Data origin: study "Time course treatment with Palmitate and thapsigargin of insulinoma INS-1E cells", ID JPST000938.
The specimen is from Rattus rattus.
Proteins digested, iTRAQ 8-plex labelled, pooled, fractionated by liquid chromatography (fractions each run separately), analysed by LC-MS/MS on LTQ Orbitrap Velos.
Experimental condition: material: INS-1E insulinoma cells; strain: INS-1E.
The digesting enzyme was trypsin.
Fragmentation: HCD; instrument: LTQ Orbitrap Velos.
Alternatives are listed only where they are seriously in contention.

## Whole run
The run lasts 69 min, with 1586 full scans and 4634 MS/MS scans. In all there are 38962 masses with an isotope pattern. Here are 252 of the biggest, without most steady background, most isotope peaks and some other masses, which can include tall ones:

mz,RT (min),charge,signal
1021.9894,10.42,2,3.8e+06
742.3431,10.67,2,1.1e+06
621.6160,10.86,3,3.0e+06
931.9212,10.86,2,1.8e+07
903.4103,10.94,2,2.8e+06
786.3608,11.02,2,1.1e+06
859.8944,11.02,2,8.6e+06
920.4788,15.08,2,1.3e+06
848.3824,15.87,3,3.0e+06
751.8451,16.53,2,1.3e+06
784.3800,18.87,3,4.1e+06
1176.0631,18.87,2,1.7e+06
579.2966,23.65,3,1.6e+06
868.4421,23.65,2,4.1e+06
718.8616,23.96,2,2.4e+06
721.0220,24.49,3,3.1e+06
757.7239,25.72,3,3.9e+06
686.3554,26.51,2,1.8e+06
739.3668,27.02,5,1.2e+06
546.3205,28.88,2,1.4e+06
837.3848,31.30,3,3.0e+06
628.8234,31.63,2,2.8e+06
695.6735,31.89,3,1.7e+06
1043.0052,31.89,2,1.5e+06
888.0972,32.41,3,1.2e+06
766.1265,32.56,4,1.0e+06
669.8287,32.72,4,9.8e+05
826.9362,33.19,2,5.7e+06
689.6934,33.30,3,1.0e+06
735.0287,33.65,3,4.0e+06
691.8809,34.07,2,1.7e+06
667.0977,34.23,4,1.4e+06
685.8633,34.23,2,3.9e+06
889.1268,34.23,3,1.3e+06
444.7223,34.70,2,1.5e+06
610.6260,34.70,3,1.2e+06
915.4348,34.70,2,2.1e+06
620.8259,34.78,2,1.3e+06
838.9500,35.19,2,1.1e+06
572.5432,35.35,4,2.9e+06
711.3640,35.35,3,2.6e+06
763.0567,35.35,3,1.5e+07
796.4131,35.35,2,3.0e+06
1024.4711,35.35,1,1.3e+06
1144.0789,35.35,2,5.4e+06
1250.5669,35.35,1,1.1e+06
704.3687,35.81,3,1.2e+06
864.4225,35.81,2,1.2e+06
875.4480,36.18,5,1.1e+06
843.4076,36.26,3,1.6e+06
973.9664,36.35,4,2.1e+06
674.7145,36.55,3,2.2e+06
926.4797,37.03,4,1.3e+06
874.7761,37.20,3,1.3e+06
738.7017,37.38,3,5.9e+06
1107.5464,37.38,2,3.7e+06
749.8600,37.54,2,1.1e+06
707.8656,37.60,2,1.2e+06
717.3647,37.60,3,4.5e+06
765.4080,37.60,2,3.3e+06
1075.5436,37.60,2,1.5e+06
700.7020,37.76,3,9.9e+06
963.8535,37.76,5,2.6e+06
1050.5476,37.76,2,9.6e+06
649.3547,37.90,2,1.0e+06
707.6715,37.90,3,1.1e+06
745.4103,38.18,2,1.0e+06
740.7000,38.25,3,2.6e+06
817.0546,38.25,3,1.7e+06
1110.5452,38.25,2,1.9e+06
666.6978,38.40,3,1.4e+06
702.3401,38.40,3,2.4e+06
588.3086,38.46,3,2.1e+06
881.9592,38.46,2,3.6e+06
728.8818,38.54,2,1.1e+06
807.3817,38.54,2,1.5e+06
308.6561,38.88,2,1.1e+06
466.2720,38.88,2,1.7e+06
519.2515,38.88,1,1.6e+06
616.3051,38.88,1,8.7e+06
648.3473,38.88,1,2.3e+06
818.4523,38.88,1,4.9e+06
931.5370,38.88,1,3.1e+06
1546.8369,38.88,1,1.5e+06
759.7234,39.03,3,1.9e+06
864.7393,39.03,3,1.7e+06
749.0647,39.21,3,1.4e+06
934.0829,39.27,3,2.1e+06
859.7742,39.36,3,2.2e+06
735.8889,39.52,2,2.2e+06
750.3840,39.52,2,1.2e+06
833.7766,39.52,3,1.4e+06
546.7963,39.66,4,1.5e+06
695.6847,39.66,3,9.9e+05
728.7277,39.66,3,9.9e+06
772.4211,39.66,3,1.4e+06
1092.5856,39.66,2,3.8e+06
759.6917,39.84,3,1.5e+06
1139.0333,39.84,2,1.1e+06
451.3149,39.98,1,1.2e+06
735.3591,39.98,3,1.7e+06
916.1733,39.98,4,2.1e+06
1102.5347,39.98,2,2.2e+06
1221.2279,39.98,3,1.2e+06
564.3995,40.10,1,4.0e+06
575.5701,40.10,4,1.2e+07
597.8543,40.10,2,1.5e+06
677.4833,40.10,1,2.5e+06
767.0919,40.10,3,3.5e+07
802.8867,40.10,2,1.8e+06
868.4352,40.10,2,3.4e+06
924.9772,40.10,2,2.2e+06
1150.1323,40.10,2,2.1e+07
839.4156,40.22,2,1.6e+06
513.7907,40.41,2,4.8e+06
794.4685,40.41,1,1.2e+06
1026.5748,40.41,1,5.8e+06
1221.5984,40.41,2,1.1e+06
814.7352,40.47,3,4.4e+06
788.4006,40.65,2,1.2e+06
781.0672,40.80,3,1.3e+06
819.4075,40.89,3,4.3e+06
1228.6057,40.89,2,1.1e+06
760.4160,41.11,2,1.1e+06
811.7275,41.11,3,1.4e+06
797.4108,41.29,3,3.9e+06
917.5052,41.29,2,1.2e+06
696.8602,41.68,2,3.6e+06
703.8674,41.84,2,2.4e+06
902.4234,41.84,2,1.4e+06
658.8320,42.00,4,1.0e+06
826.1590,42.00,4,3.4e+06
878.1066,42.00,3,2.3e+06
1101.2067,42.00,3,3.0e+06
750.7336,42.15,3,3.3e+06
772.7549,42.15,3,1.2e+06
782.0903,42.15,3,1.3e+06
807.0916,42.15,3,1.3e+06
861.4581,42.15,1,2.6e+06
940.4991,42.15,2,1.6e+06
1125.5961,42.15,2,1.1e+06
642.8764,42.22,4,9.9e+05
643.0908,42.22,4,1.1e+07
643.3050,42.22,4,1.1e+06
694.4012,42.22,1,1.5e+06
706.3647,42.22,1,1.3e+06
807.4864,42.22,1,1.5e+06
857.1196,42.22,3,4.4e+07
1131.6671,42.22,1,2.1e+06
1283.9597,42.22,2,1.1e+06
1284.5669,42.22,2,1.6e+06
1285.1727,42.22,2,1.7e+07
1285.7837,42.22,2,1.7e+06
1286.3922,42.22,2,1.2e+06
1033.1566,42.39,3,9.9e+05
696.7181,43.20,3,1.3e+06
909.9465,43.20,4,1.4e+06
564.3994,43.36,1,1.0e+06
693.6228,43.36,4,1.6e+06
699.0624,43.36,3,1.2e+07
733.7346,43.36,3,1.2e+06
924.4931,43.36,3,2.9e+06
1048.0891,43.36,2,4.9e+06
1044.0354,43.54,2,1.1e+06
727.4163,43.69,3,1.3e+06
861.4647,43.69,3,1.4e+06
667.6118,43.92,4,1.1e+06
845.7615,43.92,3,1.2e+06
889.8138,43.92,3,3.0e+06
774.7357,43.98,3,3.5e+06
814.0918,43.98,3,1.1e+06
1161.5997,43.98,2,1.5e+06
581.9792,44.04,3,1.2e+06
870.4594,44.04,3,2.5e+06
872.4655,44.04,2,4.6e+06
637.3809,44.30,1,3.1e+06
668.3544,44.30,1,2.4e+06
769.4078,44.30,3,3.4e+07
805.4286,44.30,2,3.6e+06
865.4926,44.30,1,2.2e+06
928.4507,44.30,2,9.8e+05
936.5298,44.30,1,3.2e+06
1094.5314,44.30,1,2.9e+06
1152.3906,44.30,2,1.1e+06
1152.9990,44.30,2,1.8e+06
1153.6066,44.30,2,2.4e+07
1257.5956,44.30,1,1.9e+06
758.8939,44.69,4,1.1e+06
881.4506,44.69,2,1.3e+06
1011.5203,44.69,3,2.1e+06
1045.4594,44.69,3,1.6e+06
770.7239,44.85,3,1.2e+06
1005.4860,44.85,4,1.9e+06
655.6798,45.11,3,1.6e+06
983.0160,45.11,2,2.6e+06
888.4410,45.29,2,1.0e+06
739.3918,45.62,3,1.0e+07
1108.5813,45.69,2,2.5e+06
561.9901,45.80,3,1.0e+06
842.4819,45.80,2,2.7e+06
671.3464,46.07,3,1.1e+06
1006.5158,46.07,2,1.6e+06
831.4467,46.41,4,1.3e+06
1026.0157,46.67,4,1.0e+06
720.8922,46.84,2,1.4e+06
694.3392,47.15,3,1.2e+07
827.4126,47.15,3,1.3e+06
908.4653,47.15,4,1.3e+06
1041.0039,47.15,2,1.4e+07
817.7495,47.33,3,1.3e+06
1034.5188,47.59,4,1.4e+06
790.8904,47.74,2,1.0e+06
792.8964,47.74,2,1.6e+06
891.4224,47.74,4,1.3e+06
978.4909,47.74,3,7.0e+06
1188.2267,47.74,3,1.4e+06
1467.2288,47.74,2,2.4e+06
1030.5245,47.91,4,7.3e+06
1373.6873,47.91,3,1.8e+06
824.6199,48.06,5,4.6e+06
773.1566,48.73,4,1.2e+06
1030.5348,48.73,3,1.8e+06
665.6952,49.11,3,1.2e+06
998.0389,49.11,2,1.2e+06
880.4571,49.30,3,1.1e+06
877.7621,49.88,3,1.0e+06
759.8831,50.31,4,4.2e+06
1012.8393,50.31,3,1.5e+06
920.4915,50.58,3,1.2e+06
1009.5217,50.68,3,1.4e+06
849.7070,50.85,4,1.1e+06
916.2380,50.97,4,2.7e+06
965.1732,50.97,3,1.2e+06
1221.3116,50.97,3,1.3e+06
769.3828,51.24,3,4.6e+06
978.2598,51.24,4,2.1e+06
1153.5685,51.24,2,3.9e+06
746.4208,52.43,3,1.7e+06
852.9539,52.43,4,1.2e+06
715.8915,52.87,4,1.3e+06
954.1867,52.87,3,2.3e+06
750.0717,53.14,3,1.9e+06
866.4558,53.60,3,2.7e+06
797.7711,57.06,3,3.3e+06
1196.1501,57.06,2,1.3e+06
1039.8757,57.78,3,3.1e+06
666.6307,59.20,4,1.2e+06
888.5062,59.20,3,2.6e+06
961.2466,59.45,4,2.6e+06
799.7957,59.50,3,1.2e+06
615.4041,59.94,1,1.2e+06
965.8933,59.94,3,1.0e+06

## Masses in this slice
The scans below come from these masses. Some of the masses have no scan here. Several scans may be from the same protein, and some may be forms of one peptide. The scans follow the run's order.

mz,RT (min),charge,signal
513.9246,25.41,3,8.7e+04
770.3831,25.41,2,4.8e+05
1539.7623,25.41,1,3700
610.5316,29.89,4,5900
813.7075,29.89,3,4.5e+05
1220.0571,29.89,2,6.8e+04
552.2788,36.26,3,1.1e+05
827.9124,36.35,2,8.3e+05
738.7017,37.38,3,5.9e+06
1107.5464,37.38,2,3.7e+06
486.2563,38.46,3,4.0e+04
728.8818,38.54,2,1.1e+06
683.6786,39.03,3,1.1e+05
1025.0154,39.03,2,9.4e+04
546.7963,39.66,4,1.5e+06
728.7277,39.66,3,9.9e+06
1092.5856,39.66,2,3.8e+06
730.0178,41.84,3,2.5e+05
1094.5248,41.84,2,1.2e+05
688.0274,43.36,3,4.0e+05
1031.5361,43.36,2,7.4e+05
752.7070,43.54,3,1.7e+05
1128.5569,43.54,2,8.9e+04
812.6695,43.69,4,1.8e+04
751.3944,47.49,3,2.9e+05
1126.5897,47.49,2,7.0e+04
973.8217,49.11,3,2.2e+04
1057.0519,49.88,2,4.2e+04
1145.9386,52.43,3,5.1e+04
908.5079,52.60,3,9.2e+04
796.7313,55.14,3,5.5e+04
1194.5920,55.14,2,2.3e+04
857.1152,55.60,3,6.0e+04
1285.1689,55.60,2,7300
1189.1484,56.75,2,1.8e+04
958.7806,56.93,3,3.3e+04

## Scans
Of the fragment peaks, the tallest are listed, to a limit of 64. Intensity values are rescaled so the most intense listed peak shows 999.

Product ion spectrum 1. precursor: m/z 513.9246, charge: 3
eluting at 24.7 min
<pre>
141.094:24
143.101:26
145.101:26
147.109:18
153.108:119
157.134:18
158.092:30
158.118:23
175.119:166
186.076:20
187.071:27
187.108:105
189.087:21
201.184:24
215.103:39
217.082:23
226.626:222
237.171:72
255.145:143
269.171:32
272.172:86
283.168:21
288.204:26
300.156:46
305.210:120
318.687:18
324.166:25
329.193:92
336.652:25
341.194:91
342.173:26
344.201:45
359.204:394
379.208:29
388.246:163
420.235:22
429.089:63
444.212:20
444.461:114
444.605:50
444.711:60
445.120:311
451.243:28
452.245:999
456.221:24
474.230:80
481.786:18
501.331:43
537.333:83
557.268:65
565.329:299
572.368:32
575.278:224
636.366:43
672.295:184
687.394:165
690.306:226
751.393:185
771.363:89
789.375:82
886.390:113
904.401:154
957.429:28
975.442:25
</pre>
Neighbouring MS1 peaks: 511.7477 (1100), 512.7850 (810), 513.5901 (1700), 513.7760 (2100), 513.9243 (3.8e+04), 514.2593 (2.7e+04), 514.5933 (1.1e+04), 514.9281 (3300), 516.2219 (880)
Fragment ions: y1 +R at 175.119; y2 +P at 272.172; y3 +S at 359.204; y4 +D at 474.230; y5 +T at 575.278; y6 +D at 690.306; y7 +V at 789.375; y8 +D at 904.401; y9 +A at 975.442; b1 +[+304.2054]-M[+15.9949] at 452.245; b2 +I at 565.329; b3 +A at 636.366; b4 +D at 751.393; y1-NH3 at 158.092; y2-NH3 at 255.145; y3-H2O at 341.194; y3-NH3 at 342.173; y4-H2O at 456.221; y5-H2O at 557.268; y6-H2O at 672.295; y6-H2O++ at 336.652; y7-H2O at 771.363; y8-H2O at 886.390; y9-H2O at 957.429; b2-CH4SO at 501.331; b3-CH4SO at 572.368; b4-CH4SO at 687.394; a2 at 537.333; int(AD) at 187.071; int(DV-CO) at 187.108; int(DT-CO) at 189.087; int(DV) at 215.103; int(DT) at 217.082; int(IAD) at 300.156; tag ion at 305.210
Best candidate: [+304.2054]-M[+15.9949]IADVDTDSPR
Chance of being right: 99%
Other possibilities: nothing close

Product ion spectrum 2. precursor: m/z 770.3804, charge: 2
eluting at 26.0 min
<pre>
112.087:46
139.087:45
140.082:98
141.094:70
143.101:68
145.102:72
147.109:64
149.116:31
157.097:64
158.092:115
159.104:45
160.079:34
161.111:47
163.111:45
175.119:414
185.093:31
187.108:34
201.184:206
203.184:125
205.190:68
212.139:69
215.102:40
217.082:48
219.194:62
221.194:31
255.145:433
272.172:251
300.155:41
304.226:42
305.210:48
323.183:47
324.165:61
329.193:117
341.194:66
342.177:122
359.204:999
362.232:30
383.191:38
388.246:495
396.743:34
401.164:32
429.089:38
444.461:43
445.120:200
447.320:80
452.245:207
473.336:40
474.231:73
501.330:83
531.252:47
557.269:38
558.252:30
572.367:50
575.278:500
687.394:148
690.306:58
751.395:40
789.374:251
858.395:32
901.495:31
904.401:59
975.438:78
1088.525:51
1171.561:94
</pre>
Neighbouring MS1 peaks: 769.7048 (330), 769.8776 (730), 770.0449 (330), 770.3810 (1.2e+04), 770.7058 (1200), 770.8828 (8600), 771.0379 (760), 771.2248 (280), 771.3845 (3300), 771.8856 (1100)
The same neutral mass as scan 1, in a different charge state. The peaks in common include that scan's y2, y3, y4, y5, y6, y7, y8 and y9.
Fragment ions: y1 +R at 175.119; y2 +P at 272.172; y3 +S at 359.204; y4 +D at 474.231; y5 +T at 575.278; y6 +D at 690.306; y7 +V at 789.374; y8 +D at 904.401; y9 +A at 975.438; y10 +I at 1088.525; b1 +[+304.2054]-M[+15.9949] at 452.245; b4 +IAD at 751.395; y1-NH3 at 158.092; y2-NH3 at 255.145; y3-H2O at 341.194; y3-NH3 at 342.177; y5-H2O at 557.269; y5-NH3 at 558.252; b2-CH4SO at 501.330; b3-CH4SO at 572.367; b4-CH4SO at 687.394; b6-CH4SO at 901.495; int(SP-CO) at 157.097; int(SP) at 185.093; int(DV-CO) at 187.108; int(DV) at 215.102; int(DT) at 217.082; int(IAD) at 300.155; int(ADVD) at 401.164; immonium R-NH3 at 112.087; tag ion at 305.210
Best candidate: [+304.2054]-M[+15.9949]IADVDTDSPR
Chance of being right: 90%
Other possibilities: nothing close

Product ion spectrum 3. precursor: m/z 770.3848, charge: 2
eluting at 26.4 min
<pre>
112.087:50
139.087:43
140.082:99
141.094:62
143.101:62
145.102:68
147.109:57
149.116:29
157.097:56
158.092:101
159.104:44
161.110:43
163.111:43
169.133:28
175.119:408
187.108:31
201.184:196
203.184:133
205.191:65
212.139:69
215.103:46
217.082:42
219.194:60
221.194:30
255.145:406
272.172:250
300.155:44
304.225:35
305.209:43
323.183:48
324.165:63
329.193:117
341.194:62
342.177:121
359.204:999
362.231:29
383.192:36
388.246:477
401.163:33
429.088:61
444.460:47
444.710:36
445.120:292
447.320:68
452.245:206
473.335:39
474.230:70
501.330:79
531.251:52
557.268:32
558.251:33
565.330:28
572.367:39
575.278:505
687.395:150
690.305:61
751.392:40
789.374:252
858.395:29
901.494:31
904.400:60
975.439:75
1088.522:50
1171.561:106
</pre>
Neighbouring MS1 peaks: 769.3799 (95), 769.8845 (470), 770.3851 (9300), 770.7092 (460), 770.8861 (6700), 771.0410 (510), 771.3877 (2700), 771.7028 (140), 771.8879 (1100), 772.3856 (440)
The same neutral mass as scan 1, at another charge, but 2 min later. The peaks in common include scan 1's y2, y3, y4, y5, y6, y7, y8 and y9.
Fragment ions: y1 +R at 175.119; y2 +P at 272.172; y3 +S at 359.204; y4 +D at 474.230; y5 +T at 575.278; y6 +D at 690.305; y7 +V at 789.374; y8 +D at 904.400; y9 +A at 975.439; y10 +I at 1088.522; b1 +[+304.2054]-M[+15.9949] at 452.245; b2 +I at 565.330; b4 +AD at 751.392; y1-NH3 at 158.092; y2-NH3 at 255.145; y3-H2O at 341.194; y3-NH3 at 342.177; y5-H2O at 557.268; y5-NH3 at 558.251; b2-CH4SO at 501.330; b3-CH4SO at 572.367; b4-CH4SO at 687.395; b6-CH4SO at 901.494; int(DV-CO) at 187.108; int(DV) at 215.103; int(DT) at 217.082; int(IAD) at 300.155; int(ADVD) at 401.163; immonium R-NH3 at 112.087; tag ion at 305.209
Best candidate: [+304.2054]-M[+15.9949]IADVDTDSPR
Chance of being right: 99%
Other possibilities: nothing close

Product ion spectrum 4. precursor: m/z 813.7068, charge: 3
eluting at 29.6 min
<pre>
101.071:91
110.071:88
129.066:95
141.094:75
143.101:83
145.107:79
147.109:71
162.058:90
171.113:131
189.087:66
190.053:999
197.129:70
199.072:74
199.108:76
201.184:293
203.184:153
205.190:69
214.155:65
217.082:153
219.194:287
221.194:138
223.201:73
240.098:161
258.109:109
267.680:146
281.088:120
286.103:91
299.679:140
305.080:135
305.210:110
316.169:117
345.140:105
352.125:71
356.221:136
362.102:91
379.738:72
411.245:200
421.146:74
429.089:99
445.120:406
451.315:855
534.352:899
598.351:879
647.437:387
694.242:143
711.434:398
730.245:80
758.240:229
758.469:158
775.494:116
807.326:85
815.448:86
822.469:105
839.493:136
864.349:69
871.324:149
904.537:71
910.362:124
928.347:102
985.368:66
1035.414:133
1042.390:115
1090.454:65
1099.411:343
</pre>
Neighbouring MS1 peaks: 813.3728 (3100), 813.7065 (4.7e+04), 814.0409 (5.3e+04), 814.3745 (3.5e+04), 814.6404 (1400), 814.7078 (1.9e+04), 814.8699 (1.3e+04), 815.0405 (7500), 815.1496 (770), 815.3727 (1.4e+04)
Fragment ions: y1 +K[+304.2054] at 451.315; y2 +M[+15.9949] at 598.351; y2++ at 299.679; y3 +I at 711.434; y3++ at 356.221; y4 +Q at 839.493; b1 +[+42.0106]-M[+15.9949] at 190.053; b2 +D at 305.080; b3 +G at 362.102; b7 at 758.240; b8 +L at 871.324; b9 +G at 928.347; b10 +G at 985.368; b11 +G at 1042.390; b12 +G at 1099.411; y2-CH4SO at 534.352; y2-CH4SO++ at 267.680; y3-CH4SO at 647.437; y4-CH4SO at 775.494; y4-NH3 at 822.469; y5-CH4SO at 904.537; b7-CH4SO at 694.242; b8-CH4SO at 807.326; b9-CH4SO at 864.349; b12-CH4SO at 1035.414; a1 at 162.058; a7 at 730.245; int(LG) at 171.113; int(TS) at 189.087; int(SE-H2O) at 199.072; int(PT) at 199.108; int(SE) at 217.082; int(EQ-H2O) at 240.098; int(EQ) at 258.109; int(SEQ) at 345.140; immonium Q at 101.071; immonium H at 110.071; tag ion at 305.210
Best candidate: [+42.0106]-M[+15.9949]DGSGDHLGGGGPTSSEQIM[+15.9949]K[+304.2054]
Chance of being right: 99%
Other possibilities: nothing close

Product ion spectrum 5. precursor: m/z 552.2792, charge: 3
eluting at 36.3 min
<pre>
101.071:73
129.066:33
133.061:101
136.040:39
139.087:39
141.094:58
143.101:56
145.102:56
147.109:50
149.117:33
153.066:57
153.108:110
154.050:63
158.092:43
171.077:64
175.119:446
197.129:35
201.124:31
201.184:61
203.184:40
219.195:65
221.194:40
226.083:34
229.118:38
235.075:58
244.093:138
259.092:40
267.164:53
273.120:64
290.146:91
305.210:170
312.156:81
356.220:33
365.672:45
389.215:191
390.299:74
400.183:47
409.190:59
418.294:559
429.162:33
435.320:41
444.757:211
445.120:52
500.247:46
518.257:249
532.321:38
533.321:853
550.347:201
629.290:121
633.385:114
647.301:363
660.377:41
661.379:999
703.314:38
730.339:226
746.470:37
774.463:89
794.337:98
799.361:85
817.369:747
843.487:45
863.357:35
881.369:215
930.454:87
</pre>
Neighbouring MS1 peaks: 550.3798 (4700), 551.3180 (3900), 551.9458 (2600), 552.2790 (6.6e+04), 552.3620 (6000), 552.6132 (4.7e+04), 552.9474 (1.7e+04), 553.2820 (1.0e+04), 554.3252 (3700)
Fragment ions: y1 +R at 175.119; y2 +D at 290.146; y3 +V at 389.215; y4 +E at 518.257; y5 +E at 647.301; y6 +M[+15.9949] at 794.337; y7 +S at 881.369; b1 +[+304.2054]-I at 418.294; b2 +D at 533.321; b3 +Q at 661.379; b4 +I at 774.463; y1-NH3 at 158.092; y2-NH3 at 273.120; y4-H2O at 500.247; y5-H2O at 629.290; y6-CH4SO at 730.339; y7-CH4SO at 817.369; y7-H2O at 863.357; y8-CH4SO at 930.454; b5-H2O at 843.487; a1 at 390.299; a3 at 633.385; a4 at 746.470; int(IS) at 201.124; int(EV) at 229.118; int(SM[+15.9949]) at 235.075; int(DQ) at 244.093; int(EE) at 259.092; immonium Q at 101.071; tag ion at 305.210
Best candidate: [+304.2054]-IDQISM[+15.9949]EEVDR
Chance of being right: 99%
Other possibilities: nothing close

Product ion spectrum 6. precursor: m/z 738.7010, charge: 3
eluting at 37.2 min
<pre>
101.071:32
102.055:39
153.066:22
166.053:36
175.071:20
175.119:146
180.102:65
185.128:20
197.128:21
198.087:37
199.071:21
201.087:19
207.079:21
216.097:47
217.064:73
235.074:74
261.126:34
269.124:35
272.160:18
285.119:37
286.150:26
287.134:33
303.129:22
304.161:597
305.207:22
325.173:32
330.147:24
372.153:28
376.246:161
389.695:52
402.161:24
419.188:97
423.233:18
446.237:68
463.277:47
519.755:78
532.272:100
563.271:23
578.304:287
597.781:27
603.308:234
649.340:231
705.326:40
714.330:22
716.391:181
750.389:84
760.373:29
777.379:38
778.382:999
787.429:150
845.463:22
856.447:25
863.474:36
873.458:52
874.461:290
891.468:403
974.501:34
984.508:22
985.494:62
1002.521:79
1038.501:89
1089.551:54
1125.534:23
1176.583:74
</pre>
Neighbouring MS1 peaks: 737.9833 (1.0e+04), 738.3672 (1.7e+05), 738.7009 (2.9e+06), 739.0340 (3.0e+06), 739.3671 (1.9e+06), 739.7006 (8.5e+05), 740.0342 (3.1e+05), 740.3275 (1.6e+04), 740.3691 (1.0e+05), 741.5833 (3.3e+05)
Fragment ions: y1 +R at 175.119; y2 +E at 304.161; y3 +D at 419.188; y4 +L at 532.272; y5 +A at 603.308; y6 +L at 716.391; y7 +A at 787.429; y8 +S at 874.461; y9 +Q at 1002.521; y10 +S at 1089.551; y11 +S at 1176.583; b1 +[+304.2054]-A at 376.246; b2 +S at 463.277; b3 +D at 578.304; b4 +A at 649.340; b5 +E at 778.382; b6 +I at 891.468; b7 +M[+15.9949] at 1038.501; b8 +S at 1125.534; y2-H2O at 286.150; y2-NH3 at 287.134; y3-NH3 at 402.161; y8-H2O at 856.447; y9-H2O at 984.508; y9-NH3 at 985.494; b5-H2O at 760.373; b6-H2O at 873.458; b7-CH4SO at 974.501; a5 at 750.389; a6 at 863.474; int(SS) at 175.071; int(AL) at 185.128; int(SQ-H2O) at 198.087; int(AE) at 201.087; int(M[+15.9949]S-CO) at 207.079; int(SQ) at 216.097; int(M[+15.9949]S-H2O) at 217.064; int(M[+15.9949]S) at 235.074; int(IM[+15.9949]) at 261.126; int(SAL) at 272.160; int(SSQ-H2O) at 285.119; int(SSQ) at 303.129; immonium Q at 101.071; immonium E at 102.055; tag ion at 305.207
Best candidate: [+304.2054]-ASDAEIM[+15.9949]SSQSALALDER
Chance of being right: 99%
Other possibilities: nothing close

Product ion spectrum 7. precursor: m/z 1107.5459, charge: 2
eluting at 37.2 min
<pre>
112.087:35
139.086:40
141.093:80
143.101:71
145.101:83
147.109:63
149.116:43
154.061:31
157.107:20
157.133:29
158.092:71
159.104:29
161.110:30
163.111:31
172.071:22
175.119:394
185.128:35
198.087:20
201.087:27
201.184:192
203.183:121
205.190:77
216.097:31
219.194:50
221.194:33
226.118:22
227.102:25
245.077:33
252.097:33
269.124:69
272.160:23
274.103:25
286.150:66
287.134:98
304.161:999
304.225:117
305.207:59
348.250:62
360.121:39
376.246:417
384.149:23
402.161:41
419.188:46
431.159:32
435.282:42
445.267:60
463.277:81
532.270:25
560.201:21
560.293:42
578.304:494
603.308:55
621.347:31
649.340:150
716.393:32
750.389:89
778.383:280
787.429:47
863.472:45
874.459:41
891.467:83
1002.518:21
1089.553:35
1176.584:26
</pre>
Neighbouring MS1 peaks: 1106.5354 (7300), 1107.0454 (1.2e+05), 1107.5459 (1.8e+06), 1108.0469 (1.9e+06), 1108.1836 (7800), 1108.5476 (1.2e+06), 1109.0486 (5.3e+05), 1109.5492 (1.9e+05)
Same neutral mass as scan 6, in a different charge state and at about the same time. Shared peaks include scan 6's y4, y5, y6, y7, y8, y9, y10 and y11.
Fragment ions: y1 +R at 175.119; y2 +E at 304.161; y3 +D at 419.188; y4 +L at 532.270; y5 +A at 603.308; y6 +L at 716.393; y7 +A at 787.429; y8 +S at 874.459; y9 +Q at 1002.518; y10 +S at 1089.553; y11 +S at 1176.584; b1 +[+304.2054]-A at 376.246; b2 +S at 463.277; b3 +D at 578.304; b4 +A at 649.340; b5 +E at 778.383; b6 +I at 891.467; y1-H2O at 157.107; y1-NH3 at 158.092; y2-H2O at 286.150; y2-NH3 at 287.134; y3-NH3 at 402.161; b2-H2O at 445.267; b3-H2O at 560.293; a1 at 348.250; a2 at 435.282; a4 at 621.347; a5 at 750.389; a6 at 863.472; int(AL-CO) at 157.133; int(AL) at 185.128; int(SQ-H2O) at 198.087; int(AE) at 201.087; int(SQ) at 216.097; int(DE) at 245.077; int(SAL) at 272.160; int(SDA) at 274.103; immonium R-NH3 at 112.087; tag ion at 305.207
Best candidate: [+304.2054]-ASDAEIM[+15.9949]SSQSALALDER
Chance of being right: 99%
Other possibilities: nothing close

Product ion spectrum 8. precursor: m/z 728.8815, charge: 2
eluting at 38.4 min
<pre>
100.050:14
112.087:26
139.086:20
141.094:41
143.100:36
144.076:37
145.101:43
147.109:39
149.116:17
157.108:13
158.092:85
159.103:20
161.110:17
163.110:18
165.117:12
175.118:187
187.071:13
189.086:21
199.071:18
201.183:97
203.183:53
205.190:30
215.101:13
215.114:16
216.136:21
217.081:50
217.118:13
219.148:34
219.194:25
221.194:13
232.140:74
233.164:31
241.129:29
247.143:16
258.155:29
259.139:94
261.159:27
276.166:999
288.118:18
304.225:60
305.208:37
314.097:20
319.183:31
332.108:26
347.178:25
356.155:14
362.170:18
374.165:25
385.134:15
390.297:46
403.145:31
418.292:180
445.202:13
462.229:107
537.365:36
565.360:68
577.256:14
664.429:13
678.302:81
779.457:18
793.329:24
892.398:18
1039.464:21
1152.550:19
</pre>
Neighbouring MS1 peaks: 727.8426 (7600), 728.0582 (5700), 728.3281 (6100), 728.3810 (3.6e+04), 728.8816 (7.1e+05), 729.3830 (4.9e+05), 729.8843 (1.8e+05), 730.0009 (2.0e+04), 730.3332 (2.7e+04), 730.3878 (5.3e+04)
Fragment ions: y1 +R at 175.118; y2 +T at 276.166; y4 +AD at 462.229; y5 +D at 577.256; y6 +T at 678.302; y7 +D at 793.329; y8 +V at 892.398; y9 +F at 1039.464; b1 +[+304.2054]-L at 418.292; b2 +F at 565.360; b3 +V at 664.429; b4 +D at 779.457; y1-H2O at 157.108; y1-NH3 at 158.092; y2-H2O at 258.155; y2-NH3 at 259.139; y3-NH3 at 374.165; y4-NH3 at 445.202; a1 at 390.297; a2 at 537.365; int(DA) at 187.071; int(DT-CO) at 189.086; int(DT-H2O) at 199.071; int(VD) at 215.101; int(DT) at 217.081; int(FV-CO) at 219.148; int(FV) at 247.143; int(TDA) at 288.118; int(DTD-H2O) at 314.097; int(DTD) at 332.108; int(FVD) at 362.170; int(DTDA) at 403.145; immonium R-NH3 at 112.087; tag ion at 305.208
Best candidate: [+304.2054]-LFVDTDADTR
Chance of being right: 99%
Other possibilities: nothing close

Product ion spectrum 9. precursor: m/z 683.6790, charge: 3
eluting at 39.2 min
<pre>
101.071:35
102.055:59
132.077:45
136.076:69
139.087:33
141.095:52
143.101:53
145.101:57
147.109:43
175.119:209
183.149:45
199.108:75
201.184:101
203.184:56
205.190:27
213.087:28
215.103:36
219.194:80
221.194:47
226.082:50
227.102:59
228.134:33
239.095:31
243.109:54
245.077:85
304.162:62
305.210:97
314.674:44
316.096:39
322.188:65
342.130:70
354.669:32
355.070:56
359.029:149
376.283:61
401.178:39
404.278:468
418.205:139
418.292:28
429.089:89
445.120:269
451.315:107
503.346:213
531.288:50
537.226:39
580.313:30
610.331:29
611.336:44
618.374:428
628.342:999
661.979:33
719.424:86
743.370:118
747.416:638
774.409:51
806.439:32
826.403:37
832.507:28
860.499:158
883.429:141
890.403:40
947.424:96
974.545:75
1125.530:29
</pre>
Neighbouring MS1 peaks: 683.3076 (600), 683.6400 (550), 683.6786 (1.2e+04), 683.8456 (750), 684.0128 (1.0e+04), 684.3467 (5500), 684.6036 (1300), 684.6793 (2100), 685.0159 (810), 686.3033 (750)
Fragment ions: y1 +R at 175.119; y2 +E at 304.162; y3 +N at 418.205; y4 +I at 531.288; y5 +P at 628.342; y5++ at 314.674; y6 +D at 743.370; y7 +M[+15.9949] at 890.403; y8 +G at 947.424; b1 +[+304.2054]-V at 404.278; b2 +V at 503.346; b3 +D at 618.374; b4 +E at 747.416; b5 +I at 860.499; b6 +N at 974.545; y3-NH3 at 401.178; y5-H2O at 610.331; y7-CH4SO at 826.403; y8-CH4SO at 883.429; y10-CH4SO at 1125.530; a1 at 376.283; a4 at 719.424; a5 at 832.507; int(DP) at 213.087; int(VD) at 215.103; int(IN) at 228.134; int(NQ) at 243.109; int(DE) at 245.077; immonium Q at 101.071; immonium E at 102.055; tag ion at 305.210
Best candidate: [+304.2054]-VVDEINQGM[+15.9949]DPINER
Chance of being right: 99%
Other possibilities: nothing close

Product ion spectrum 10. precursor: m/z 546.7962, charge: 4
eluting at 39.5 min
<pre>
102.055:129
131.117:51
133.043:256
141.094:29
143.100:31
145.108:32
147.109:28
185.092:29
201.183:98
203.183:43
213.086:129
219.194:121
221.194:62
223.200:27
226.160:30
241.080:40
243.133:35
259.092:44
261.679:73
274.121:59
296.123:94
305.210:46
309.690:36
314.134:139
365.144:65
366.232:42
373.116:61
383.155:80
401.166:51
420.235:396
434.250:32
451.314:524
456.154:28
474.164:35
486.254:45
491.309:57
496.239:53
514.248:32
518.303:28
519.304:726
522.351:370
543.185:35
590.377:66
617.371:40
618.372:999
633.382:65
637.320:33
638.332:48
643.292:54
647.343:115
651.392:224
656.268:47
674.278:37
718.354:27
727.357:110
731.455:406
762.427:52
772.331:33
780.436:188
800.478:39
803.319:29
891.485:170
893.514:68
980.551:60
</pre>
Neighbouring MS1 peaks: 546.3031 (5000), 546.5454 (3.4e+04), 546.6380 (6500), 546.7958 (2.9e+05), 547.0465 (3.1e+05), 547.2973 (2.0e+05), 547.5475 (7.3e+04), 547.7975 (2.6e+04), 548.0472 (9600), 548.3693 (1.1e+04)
Fragment ions: y1 +K[+304.2054] at 451.314; y1++ at 226.160; y2 +A at 522.351; y2++ at 261.679; y3 +E at 651.392; y4 +E at 780.436; y5 +L at 893.514; y6 +S at 980.551; y9++ +PDT at 647.343; y10++ +C[+57.0215] at 727.357; b1 +[+304.2054]-D at 420.235; b2 +V at 519.304; b3 +V at 618.372; b4 +I at 731.455; b5 +C[+57.0215] at 891.485; y3-H2O at 633.382; y4-H2O at 762.427; y9-H2O++ at 638.332; y10-H2O++ at 718.354; a2 at 491.309; a3 at 590.377; int(PD-CO) at 185.092; int(PD) at 213.086; int(EE-H2O) at 241.080; int(LE) at 243.133; int(EE) at 259.092; int(IC[+57.0215]) at 274.121; int(PDT-H2O) at 296.123; int(PDT) at 314.134; int(C[+57.0215]PD) at 373.116; int(PDTS) at 401.166; int(C[+57.0215]PDT) at 474.164; int(PDTSL) at 514.248; int(PDTSLE) at 643.292; immonium E at 102.055; immonium C(cam) at 133.043; tag ion at 305.210
Best candidate: [+304.2054]-DVVIC[+57.0215]PDTSLEEAK[+304.2054]
Chance of being right: 99%
Other possibilities: nothing close

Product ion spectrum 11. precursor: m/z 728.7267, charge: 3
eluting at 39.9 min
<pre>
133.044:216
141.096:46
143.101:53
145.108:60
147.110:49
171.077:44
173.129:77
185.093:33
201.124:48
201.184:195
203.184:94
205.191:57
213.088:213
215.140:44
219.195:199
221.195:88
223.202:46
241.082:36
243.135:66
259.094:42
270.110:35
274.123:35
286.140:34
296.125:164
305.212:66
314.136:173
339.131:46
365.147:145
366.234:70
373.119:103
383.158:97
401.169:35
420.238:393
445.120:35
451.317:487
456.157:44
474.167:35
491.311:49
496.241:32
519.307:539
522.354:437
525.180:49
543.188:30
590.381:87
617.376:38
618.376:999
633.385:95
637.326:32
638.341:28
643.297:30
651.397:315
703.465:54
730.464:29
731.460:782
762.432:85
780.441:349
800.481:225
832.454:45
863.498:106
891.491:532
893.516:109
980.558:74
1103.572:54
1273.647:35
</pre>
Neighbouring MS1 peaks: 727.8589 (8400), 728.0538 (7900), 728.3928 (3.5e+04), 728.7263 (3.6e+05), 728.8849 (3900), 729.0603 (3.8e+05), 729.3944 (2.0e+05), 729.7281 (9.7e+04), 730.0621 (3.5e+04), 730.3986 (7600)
Same neutral mass as scan 10, at another charge and at about the same time. Shared peaks include that scan's b4, b5, y1, y2, y3, y4, y5 and y6.
Fragment ions: y1 +K[+304.2054] at 451.317; y2 +A at 522.354; y3 +E at 651.397; y4 +E at 780.441; y5 +L at 893.516; y6 +S at 980.558; b1 +[+304.2054]-D at 420.238; b2 +V at 519.307; b3 +V at 618.376; b4 +I at 731.460; b5 +C[+57.0215] at 891.491; b7 +PD at 1103.572; y3-H2O at 633.385; y4-H2O at 762.432; y9-H2O++ at 638.341; b9-H2O at 1273.647; a2 at 491.311; a3 at 590.381; a4 at 703.465; a5 at 863.498; int(SL-CO) at 173.129; int(PD-CO) at 185.093; int(SL) at 201.124; int(PD) at 213.088; int(LE-CO) at 215.140; int(EE-H2O) at 241.082; int(LE) at 243.135; int(EE) at 259.094; int(IC[+57.0215]) at 274.123; int(PDT-H2O) at 296.125; int(PDT) at 314.136; int(C[+57.0215]PD) at 373.119; int(PDTS) at 401.169; int(C[+57.0215]PDT) at 474.167; int(PDTSLE) at 643.297; immonium C(cam) at 133.044; tag ion at 305.212
Best candidate: [+304.2054]-DVVIC[+57.0215]PDTSLEEAK[+304.2054]
Chance of being right: 99%
Other possibilities: nothing close

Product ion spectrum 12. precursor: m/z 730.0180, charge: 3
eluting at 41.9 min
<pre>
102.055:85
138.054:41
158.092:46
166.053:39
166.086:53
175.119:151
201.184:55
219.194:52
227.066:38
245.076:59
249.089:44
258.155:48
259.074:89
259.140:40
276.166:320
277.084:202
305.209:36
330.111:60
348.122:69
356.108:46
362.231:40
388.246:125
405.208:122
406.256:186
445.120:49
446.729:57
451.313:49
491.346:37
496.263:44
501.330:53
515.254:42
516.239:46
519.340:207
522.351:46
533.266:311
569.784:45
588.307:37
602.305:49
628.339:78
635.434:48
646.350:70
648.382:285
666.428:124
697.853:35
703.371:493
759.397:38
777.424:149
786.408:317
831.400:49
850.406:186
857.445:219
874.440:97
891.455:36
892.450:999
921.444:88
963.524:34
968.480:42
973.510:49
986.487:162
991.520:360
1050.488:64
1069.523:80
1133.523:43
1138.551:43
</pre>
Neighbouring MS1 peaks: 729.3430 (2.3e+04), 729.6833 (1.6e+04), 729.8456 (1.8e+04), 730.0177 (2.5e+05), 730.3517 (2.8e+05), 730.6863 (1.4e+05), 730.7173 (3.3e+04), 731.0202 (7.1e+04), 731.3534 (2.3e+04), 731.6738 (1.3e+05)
Fragment ions: y1 +R at 175.119; y2 +T at 276.166; y3 +E at 405.208; y4 +Q at 533.266; y5 +I at 646.350; y6 +G at 703.371; y7 +M[+15.9949] at 850.406; y8 +A at 921.444; y9 +E at 1050.488; b1 +[+304.2054]-T at 406.256; b2 +L at 519.340; b3 +E at 648.382; b4 +E at 777.424; b5 +D at 892.450; b6 +V at 991.520; b7 +M[+15.9949] at 1138.551; y1-NH3 at 158.092; y2-H2O at 258.155; y2-NH3 at 259.140; y4-H2O at 515.254; y4-NH3 at 516.239; y5-H2O at 628.339; y7-CH4SO at 786.408; y8-CH4SO at 857.445; y9-CH4SO at 986.487; y10-CH4SO at 1133.523; b2-H2O at 501.330; b5-H2O at 874.440; b6-H2O at 973.510; a2 at 491.346; a6 at 963.524; int(ED-H2O) at 227.066; int(ED) at 245.076; int(M[+15.9949]E-CO) at 249.089; int(M[+15.9949]E-H2O) at 259.074; int(M[+15.9949]E) at 277.084; int(M[+15.9949]EA-H2O) at 330.111; int(M[+15.9949]EA) at 348.122; immonium E at 102.055; tag ion at 305.209
Best candidate: [+304.2054]-TLEEDVM[+15.9949]EAM[+15.9949]GIQETR
Chance of being right: 99%
Other possibilities: nothing close

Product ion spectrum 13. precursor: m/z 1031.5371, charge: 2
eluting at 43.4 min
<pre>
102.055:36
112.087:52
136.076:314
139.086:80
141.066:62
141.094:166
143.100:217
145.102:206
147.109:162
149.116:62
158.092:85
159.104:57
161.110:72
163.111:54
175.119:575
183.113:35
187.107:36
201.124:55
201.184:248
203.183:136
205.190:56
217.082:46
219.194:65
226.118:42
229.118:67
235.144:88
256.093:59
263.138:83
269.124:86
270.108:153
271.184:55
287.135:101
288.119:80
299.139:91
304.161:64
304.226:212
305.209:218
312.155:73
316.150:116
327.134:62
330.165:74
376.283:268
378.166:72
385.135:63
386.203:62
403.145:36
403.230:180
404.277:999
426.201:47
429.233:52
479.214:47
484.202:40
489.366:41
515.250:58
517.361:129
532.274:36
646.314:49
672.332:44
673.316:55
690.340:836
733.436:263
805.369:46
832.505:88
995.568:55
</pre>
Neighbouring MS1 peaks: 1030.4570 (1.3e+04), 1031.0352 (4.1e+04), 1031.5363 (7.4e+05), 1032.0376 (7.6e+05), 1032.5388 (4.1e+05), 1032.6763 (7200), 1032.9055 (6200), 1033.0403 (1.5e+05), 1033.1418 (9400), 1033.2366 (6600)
Fragment ions: y1 +R at 175.119; y2 +E at 304.161; y3 +V at 403.230; y4 +E at 532.274; y6 +GT at 690.340; y7 +D at 805.369; b1 +[+304.2054]-V at 404.277; b2 +I at 517.361; b4 +TD at 733.436; b5 +V at 832.505; b6 +Y at 995.568; y1-NH3 at 158.092; y2-NH3 at 287.135; y3-NH3 at 386.203; y4-NH3 at 515.250; y6-H2O at 672.332; y6-NH3 at 673.316; a1 at 376.283; a2 at 489.366; int(EV-CO) at 201.124; int(TD) at 217.082; int(EV) at 229.118; int(VY-CO) at 235.144; int(VY) at 263.138; int(GTE-H2O) at 270.108; int(GTE) at 288.119; int(YY-CO) at 299.139; int(ITD-H2O) at 312.155; int(TDV) at 316.150; int(YY) at 327.134; int(ITD) at 330.165; int(DVY) at 378.166; int(DGTE) at 403.145; int(VYY) at 426.201; int(ITDV) at 429.233; int(TDVY) at 479.214; immonium E at 102.055; immonium R-NH3 at 112.087; immonium Y at 136.076; tag ion at 305.209
Best candidate: [+304.2054]-VITDVYYVDGTEVER
Chance of being right: 99%
Other possibilities: nothing close

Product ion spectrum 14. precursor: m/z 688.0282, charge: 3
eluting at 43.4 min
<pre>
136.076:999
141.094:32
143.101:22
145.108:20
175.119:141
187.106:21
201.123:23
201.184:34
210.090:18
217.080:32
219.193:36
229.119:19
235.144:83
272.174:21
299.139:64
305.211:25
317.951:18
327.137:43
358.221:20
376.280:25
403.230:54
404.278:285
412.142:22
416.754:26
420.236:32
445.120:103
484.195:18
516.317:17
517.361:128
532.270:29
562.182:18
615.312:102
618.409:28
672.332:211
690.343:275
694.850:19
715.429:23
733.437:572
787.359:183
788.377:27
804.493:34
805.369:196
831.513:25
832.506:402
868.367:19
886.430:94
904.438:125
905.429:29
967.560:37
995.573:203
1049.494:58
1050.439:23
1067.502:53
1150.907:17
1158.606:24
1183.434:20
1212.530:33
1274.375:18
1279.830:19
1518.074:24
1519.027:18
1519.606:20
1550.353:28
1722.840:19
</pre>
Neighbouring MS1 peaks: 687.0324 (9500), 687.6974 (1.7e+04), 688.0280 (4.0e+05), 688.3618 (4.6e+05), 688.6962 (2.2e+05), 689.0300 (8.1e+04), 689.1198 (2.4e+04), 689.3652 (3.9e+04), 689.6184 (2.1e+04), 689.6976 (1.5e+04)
Same neutral mass as scan 13, in a different charge state and at about the same time. The peaks in common include that scan's b4, b5, b6, y1, y3, y4, y6 and y7.
Fragment ions: y1 +R at 175.119; y3 +VE at 403.230; y4 +E at 532.270; y6 +GT at 690.343; y7 +D at 805.369; y8 +V at 904.438; y9 +Y at 1067.502; b1 +[+304.2054]-V at 404.278; b2 +I at 517.361; b3 +T at 618.409; b4 +D at 733.437; b5 +V at 832.506; b6 +Y at 995.573; y5-H2O at 615.312; y6-H2O at 672.332; y7-H2O at 787.359; y8-H2O at 886.430; y9-H2O at 1049.494; y10-H2O at 1212.530; b4-H2O at 715.429; a1 at 376.280; int(EV-CO) at 201.123; int(TD) at 217.080; int(EV) at 229.119; int(YY-CO) at 299.139; int(YY) at 327.137; immonium Y at 136.076; tag ion at 305.211; y8 isotope at 905.429
Best candidate: [+304.2054]-VITDVYYVDGTEVER
Chance of being right: 99%
Other possibilities: nothing close

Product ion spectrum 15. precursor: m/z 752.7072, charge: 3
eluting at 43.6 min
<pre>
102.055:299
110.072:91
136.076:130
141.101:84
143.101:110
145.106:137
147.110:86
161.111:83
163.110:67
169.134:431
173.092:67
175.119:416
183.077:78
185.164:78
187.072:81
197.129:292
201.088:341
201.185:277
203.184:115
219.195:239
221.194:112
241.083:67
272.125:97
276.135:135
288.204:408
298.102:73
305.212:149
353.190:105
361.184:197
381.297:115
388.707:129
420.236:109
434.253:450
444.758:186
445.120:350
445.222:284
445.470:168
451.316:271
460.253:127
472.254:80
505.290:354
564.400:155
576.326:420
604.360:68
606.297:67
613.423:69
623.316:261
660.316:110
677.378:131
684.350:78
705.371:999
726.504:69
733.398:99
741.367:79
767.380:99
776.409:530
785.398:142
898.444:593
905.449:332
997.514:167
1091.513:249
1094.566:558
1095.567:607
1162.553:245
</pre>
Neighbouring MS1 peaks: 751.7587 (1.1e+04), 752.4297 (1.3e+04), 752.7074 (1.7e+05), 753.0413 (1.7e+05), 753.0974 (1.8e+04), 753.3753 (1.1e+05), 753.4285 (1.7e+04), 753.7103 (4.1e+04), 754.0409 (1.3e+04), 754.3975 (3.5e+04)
Fragment ions: y1 +R at 175.119; y3 +GE at 361.184; y4 +V at 460.253; y5 +Y at 623.316; y7 +FQ at 898.444; y8 +V at 997.514; y9 +P at 1094.566; b1 +[+304.2054]-E at 434.253; b2 +A at 505.290; b3 +A at 576.326; b4 +E at 705.371; b5 +A at 776.409; b6 +E at 905.449; b8 +AD at 1091.513; b9 +A at 1162.553; y5-NH3 at 606.297; y14-H2O++ at 767.380; a4 at 677.378; int(PV-CO) at 169.134; int(AE-CO) at 173.092; int(AE-H2O) at 183.077; int(AD) at 187.072; int(PV) at 197.129; int(AE) at 201.088; int(AAE) at 272.125; int(FQ) at 276.135; int(PVFQ) at 472.254; immonium E at 102.055; immonium Y at 136.076; tag ion at 305.212; y9 isotope at 1095.567
Best candidate: [+304.2054]-EAAEAEADAPVFQYVGER
Chance of being right: 99%
Other possibilities: nothing close

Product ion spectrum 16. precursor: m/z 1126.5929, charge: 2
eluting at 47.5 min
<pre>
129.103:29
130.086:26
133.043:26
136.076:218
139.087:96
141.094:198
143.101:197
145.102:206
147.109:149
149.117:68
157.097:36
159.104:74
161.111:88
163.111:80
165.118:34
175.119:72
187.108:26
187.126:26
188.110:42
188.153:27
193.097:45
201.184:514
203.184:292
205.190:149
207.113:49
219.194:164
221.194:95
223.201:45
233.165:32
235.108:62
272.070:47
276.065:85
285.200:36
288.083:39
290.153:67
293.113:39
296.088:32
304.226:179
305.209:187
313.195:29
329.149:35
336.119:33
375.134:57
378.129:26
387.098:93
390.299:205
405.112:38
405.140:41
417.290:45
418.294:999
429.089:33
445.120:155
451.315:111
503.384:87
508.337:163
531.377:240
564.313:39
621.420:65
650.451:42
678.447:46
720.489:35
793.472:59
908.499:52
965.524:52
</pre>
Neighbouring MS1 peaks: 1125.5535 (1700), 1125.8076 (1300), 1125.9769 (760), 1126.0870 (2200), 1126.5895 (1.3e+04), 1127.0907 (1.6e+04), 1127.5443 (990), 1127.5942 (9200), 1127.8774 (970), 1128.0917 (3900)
Fragment ions: y1 +K[+304.2054] at 451.315; y2 +G at 508.337; y3 +L at 621.420; y4 +V at 720.489; b1 +[+304.2054]-L at 418.294; b2 +L at 531.377; b3 +F at 678.447; b4 +D at 793.472; b5 +D at 908.499; b6 +G at 965.524; a1 at 390.299; a2 at 503.384; a3 at 650.451; int(DDG) at 288.083; int(DGY) at 336.119; int(C[+57.0215]DV) at 375.134; int(FDD) at 378.129; int(EC[+57.0215]D-H2O) at 387.098; int(EC[+57.0215]D) at 405.112; immonium C(cam) at 133.043; immonium Y at 136.076; tag ion at 305.209
Best candidate: [+304.2054]-LLFDDGYEC[+57.0215]DVLGK[+304.2054]
Chance of being right: 99%
Other possibilities: nothing close

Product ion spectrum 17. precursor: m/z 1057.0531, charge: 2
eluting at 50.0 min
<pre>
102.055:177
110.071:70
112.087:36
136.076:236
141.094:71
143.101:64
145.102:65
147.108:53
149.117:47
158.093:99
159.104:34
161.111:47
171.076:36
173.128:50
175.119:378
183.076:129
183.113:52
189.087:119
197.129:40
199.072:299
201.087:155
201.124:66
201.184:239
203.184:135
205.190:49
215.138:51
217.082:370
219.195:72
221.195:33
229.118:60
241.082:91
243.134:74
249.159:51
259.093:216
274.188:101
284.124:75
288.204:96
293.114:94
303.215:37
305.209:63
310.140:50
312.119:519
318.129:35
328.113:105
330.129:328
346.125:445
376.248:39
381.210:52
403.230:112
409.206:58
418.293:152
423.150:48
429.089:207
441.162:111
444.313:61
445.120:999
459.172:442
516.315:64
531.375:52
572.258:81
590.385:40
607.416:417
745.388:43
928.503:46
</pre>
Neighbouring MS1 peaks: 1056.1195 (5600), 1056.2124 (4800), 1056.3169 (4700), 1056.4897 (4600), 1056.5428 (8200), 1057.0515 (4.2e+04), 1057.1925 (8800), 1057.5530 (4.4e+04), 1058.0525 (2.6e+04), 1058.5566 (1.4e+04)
Fragment ions: y1 +R at 175.119; y2 +K[+304.2054] at 607.416; b2 +[+42.0106]-AS at 201.087; b3 +E at 330.129; b4 +E at 459.172; b5 +L at 572.258; y1-NH3 at 158.093; b2-H2O at 183.076; b3-H2O at 312.119; b4-H2O at 441.162; int(SEE-H2O) at 328.113; int(SEE) at 346.125; immonium E at 102.055; immonium R-NH3 at 112.087; immonium Y at 136.076; tag ion at 305.209
Best candidate: [+42.0106]-ASEELYEVESIVDK[+304.2054]R
Chance of being right: 70%
Other possibilities: nothing close

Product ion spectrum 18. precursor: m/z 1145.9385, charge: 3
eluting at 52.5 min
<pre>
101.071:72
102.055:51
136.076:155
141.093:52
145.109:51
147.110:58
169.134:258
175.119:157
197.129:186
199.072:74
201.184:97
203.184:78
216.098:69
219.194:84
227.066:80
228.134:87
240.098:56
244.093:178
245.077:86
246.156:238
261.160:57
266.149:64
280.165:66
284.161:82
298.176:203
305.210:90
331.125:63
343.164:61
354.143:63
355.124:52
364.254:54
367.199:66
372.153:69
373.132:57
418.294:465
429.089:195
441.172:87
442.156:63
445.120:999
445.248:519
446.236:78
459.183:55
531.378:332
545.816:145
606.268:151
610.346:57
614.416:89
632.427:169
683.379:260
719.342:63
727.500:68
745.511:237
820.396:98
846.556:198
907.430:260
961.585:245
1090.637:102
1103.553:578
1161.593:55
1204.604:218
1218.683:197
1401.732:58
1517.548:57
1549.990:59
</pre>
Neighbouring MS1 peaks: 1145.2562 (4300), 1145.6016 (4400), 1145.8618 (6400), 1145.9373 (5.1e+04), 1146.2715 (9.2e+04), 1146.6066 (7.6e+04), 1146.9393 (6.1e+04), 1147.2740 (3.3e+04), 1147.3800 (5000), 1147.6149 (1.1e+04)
Fragment ions: y1 +R at 175.119; y2 +A at 246.156; y4 +AE at 446.236; y5 +C[+57.0215] at 606.268; y6 +L at 719.342; y7 +T at 820.396; y8 +S at 907.430; y10 +PV at 1103.553; y11 +T at 1204.604; b1 +[+304.2054]-I at 418.294; b2 +L at 531.378; b3 +T at 632.427; b4 +L at 745.511; b5 +T at 846.556; b6 +D at 961.585; b7 +E at 1090.637; b8 +Q at 1218.683; b3-H2O at 614.416; b4-H2O at 727.500; int(PV-CO) at 169.134; int(PV) at 197.129; int(QS) at 216.098; int(DE-H2O) at 227.066; int(VQ) at 228.134; int(QD) at 244.093; int(DE) at 245.077; int(FL) at 261.160; int(SPV-H2O) at 266.149; int(PVT-H2O) at 280.165; int(SPV) at 284.161; int(PVT) at 298.176; int(DQS) at 331.125; int(VQD) at 343.164; int(DEQ-H2O) at 355.124; int(QDQ) at 372.153; int(DEQ) at 373.132; int(QDQS) at 459.183; immonium Q at 101.071; immonium E at 102.055; tag ion at 305.210
Best candidate: [+304.2054]-ILTLTDEQFLVQDQSPVTPVSTLC[+57.0215]AEAR
Chance of being right: 99%
Other possibilities: nothing close

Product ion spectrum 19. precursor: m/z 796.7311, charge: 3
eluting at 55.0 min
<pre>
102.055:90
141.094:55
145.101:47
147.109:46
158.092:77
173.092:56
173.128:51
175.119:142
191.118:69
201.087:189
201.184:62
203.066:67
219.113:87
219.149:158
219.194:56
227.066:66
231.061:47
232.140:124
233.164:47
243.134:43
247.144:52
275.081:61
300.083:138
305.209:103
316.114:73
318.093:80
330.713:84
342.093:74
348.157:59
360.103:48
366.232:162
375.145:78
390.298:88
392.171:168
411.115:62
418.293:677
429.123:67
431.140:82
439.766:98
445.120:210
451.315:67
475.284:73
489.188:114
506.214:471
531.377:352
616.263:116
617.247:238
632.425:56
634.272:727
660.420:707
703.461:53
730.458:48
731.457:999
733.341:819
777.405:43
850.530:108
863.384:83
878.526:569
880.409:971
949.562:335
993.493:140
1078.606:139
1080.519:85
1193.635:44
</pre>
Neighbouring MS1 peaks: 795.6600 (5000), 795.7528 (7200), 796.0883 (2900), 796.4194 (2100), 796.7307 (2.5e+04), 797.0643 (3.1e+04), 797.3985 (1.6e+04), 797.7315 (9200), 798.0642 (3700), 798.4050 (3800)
Fragment ions: y1 +R at 175.119; y2 +G at 232.140; y3 +C[+57.0215] at 392.171; y4 +N at 506.214; y5 +Q at 634.272; y6 +V at 733.341; y7 +F at 880.409; y8 +L at 993.493; y9 +S at 1080.519; b1 +[+304.2054]-I at 418.293; b2 +L at 531.377; b3 +E at 660.420; b4 +A at 731.457; b5 +F at 878.526; b6 +A at 949.562; b7 +E at 1078.606; b8 +D at 1193.635; y1-NH3 at 158.092; y3-NH3 at 375.145; y4-NH3 at 489.188; y5-NH3 at 617.247; y7-NH3 at 863.384; a1 at 390.298; a3 at 632.425; a4 at 703.461; a5 at 850.530; int(EA-CO) at 173.092; int(AF-CO) at 191.118; int(EA) at 201.087; int(DS) at 203.066; int(AF) at 219.113; int(FV-CO) at 219.149; int(DD) at 231.061; int(LE) at 243.134; int(FV) at 247.144; int(NC[+57.0215]) at 275.081; int(DDS-H2O) at 300.083; int(AED) at 316.114; int(DDS) at 318.093; int(EDD-H2O) at 342.093; int(EAF) at 348.157; int(EDD) at 360.103; int(AEDD) at 431.140; immonium E at 102.055; tag ion at 305.209
Best candidate: [+304.2054]-ILEAFAEDDSLFVQNC[+57.0215]GR
Chance of being right: 99%
Other possibilities: nothing close

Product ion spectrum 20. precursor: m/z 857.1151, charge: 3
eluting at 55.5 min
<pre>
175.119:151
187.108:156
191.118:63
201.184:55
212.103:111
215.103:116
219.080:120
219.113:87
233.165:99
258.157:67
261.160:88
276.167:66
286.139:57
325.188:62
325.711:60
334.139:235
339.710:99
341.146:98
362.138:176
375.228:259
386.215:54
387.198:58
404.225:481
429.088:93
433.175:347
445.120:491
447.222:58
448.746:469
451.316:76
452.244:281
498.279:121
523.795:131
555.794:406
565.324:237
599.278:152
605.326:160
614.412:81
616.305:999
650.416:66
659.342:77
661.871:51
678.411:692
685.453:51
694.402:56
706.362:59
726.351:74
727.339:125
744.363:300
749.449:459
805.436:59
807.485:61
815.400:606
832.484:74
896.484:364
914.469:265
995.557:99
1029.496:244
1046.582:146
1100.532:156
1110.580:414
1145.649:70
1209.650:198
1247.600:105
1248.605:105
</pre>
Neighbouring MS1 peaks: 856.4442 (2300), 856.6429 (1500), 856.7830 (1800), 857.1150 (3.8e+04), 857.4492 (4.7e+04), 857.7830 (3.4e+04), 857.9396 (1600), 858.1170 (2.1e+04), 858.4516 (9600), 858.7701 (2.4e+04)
Fragment ions: y1 +R at 175.119; y2 +T at 276.167; y3 +Q at 404.225; y5 +PD at 616.305; y6 +Q at 744.363; y7 +A at 815.400; y8 +V at 914.469; y9 +D at 1029.496; y10 +A at 1100.532; y11 +F at 1247.600; b1 +[+304.2054]-M[+15.9949] at 452.244; b3 +LI at 678.411; b4 +A at 749.449; b5 +M[+15.9949] at 896.484; b6 +V at 995.557; b7 +D at 1110.580; b8 +V at 1209.650; y2-H2O at 258.157; y3-H2O at 386.215; y3-NH3 at 387.198; y5-NH3 at 599.278; y6-H2O at 726.351; y6-NH3 at 727.339; b3-CH4SO at 614.412; b4-CH4SO at 685.453; b5-CH4SO at 832.484; b7-CH4SO at 1046.582; b8-CH4SO at 1145.649; a3 at 650.416; int(VD-CO) at 187.108; int(FA-CO) at 191.118; int(VD) at 215.103; int(AM[+15.9949]) at 219.080; int(FA) at 219.113; int(IF-CO) at 233.165; int(IF) at 261.160; int(ADV) at 286.139; int(FAD) at 334.139; int(QPD) at 341.146; int(M[+15.9949]VD) at 362.138; int(AM[+15.9949]VD) at 433.175; int(IFAD) at 447.222; y11 isotope at 1248.605
Best candidate: [+304.2054]-M[+15.9949]LIAM[+15.9949]VDVIFADVAQPDQTR
Chance of being right: 99%
Other possibilities: nothing close

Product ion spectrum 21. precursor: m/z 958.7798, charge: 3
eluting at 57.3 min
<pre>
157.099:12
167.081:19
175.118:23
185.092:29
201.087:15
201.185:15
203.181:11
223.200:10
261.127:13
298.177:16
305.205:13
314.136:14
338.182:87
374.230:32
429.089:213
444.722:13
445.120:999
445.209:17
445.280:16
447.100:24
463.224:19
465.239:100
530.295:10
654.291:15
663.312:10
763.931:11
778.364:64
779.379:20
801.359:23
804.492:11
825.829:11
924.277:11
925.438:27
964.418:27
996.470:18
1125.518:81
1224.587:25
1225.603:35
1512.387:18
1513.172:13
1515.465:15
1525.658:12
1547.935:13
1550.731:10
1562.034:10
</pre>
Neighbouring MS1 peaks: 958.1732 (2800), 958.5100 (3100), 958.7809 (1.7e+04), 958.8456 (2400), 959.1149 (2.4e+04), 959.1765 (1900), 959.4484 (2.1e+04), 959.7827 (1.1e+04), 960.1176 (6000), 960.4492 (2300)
Fragment ions: y1 +R at 175.118; y2 +Y at 338.182; y5 +SND at 654.291; y6 +F at 801.359; y7 +Y at 964.418; b1 +[+304.2054]-C[+57.0215] at 465.239; b4 +PTD at 778.364; b5 +F at 925.438; b6 +A at 996.470; b7 +E at 1125.518; b8 +V at 1224.587; int(PSI) at 298.177; int(PTD) at 314.136; b4 isotope at 779.379; b8 isotope at 1225.603
Best candidate: [+304.2054]-C[+57.0215]PTDFAEVPSILM[+15.9949]EYFSNDYR
Chance of being right: 99%
Other possibilities: nothing close

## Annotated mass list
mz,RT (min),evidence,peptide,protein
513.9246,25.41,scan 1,[+304.2054]-M[+15.9949]IADVDTDSPR,Apoptosis regulator BAX (A6JB36)
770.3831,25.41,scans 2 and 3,[+304.2054]-M[+15.9949]IADVDTDSPR,Apoptosis regulator BAX (A6JB36)
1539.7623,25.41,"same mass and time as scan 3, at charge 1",[+304.2054]-M[+15.9949]IADVDTDSPR,Apoptosis regulator BAX (A6JB36)
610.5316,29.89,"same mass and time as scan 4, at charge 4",[+42.0106]-M[+15.9949]DGSGDHLGGGGPTSSEQIM[+15.9949]K[+304.2054],Apoptosis regulator BAX (A6JB36)
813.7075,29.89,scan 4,[+42.0106]-M[+15.9949]DGSGDHLGGGGPTSSEQIM[+15.9949]K[+304.2054],Apoptosis regulator BAX (A6JB36)
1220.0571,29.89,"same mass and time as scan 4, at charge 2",[+42.0106]-M[+15.9949]DGSGDHLGGGGPTSSEQIM[+15.9949]K[+304.2054],Apoptosis regulator BAX (A6JB36)
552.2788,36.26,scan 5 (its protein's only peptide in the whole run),[+304.2054]-IDQISM[+15.9949]EEVDR,Drg2 (rests on one peptide)
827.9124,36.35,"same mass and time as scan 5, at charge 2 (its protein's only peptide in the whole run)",[+304.2054]-IDQISM[+15.9949]EEVDR,Drg2 (rests on one peptide)
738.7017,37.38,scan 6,[+304.2054]-ASDAEIM[+15.9949]SSQSALALDER,Map1b
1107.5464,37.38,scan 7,[+304.2054]-ASDAEIM[+15.9949]SSQSALALDER,Map1b
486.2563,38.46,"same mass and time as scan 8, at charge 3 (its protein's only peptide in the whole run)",[+304.2054]-LFVDTDADTR,Uck2 (rests on one peptide)
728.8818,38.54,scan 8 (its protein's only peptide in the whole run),[+304.2054]-LFVDTDADTR,Uck2 (rests on one peptide)
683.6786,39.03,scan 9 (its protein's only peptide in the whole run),[+304.2054]-VVDEINQGM[+15.9949]DPINER,Smc5 (rests on one peptide)
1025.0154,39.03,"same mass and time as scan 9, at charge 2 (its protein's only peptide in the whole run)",[+304.2054]-VVDEINQGM[+15.9949]DPINER,Smc5 (rests on one peptide)
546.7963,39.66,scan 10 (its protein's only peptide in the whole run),[+304.2054]-DVVIC[+57.0215]PDTSLEEAK[+304.2054],Park7 (rests on one peptide)
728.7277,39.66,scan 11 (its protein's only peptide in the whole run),[+304.2054]-DVVIC[+57.0215]PDTSLEEAK[+304.2054],Park7 (rests on one peptide)
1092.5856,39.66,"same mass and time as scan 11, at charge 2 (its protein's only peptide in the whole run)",[+304.2054]-DVVIC[+57.0215]PDTSLEEAK[+304.2054],Park7 (rests on one peptide)
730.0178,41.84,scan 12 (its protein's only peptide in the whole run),[+304.2054]-TLEEDVM[+15.9949]EAM[+15.9949]GIQETR,Mrpl24 (rests on one peptide)
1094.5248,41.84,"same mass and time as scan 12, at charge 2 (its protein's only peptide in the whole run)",[+304.2054]-TLEEDVM[+15.9949]EAM[+15.9949]GIQETR,Mrpl24 (rests on one peptide)
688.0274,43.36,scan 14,[+304.2054]-VITDVYYVDGTEVER,Tp53bp1
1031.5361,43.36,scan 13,[+304.2054]-VITDVYYVDGTEVER,Tp53bp1
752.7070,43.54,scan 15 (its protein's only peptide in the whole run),[+304.2054]-EAAEAEADAPVFQYVGER,Rcc1l (rests on one peptide)
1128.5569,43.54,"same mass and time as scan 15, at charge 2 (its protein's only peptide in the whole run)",[+304.2054]-EAAEAEADAPVFQYVGER,Rcc1l (rests on one peptide)
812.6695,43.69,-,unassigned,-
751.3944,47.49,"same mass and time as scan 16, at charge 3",[+304.2054]-LLFDDGYEC[+57.0215]DVLGK[+304.2054],Tp53bp1
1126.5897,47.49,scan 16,[+304.2054]-LLFDDGYEC[+57.0215]DVLGK[+304.2054],Tp53bp1
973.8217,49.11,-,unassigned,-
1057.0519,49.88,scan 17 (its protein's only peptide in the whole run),[+42.0106]-ASEELYEVESIVDK[+304.2054]R (uncertain),"Cdyl, if the peptide is right (rests on one peptide)"
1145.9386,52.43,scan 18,[+304.2054]-ILTLTDEQFLVQDQSPVTPVSTLC[+57.0215]AEAR,Vps51
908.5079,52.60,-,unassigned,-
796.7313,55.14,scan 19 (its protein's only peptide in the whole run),[+304.2054]-ILEAFAEDDSLFVQNC[+57.0215]GR,Prex1 (rests on one peptide)
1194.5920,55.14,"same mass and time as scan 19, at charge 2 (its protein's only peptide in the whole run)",[+304.2054]-ILEAFAEDDSLFVQNC[+57.0215]GR,Prex1 (rests on one peptide)
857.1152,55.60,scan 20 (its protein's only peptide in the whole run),[+304.2054]-M[+15.9949]LIAM[+15.9949]VDVIFADVAQPDQTR,Fbl (rests on one peptide)
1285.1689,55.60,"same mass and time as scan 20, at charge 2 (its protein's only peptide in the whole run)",[+304.2054]-M[+15.9949]LIAM[+15.9949]VDVIFADVAQPDQTR,Fbl (rests on one peptide)
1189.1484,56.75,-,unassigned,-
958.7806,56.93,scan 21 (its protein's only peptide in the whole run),[+304.2054]-C[+57.0215]PTDFAEVPSILM[+15.9949]EYFSNDYR,Mipep (rests on one peptide)

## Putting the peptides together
- Scans 1, 2, 3 and 4: 2 peptides of Apoptosis regulator BAX (rCG_54570, A6JB36, Rattus norvegicus). These scans cover residues 1-21 and 79-89 of its 167 residues.
- Scans 13, 14 and 16: 2 peptides of TP53-binding protein 1 (Tp53bp1, F1M842, Rattus norvegicus). These scans cover residues 1253-1267 and 1517-1530 of its 1972 residues.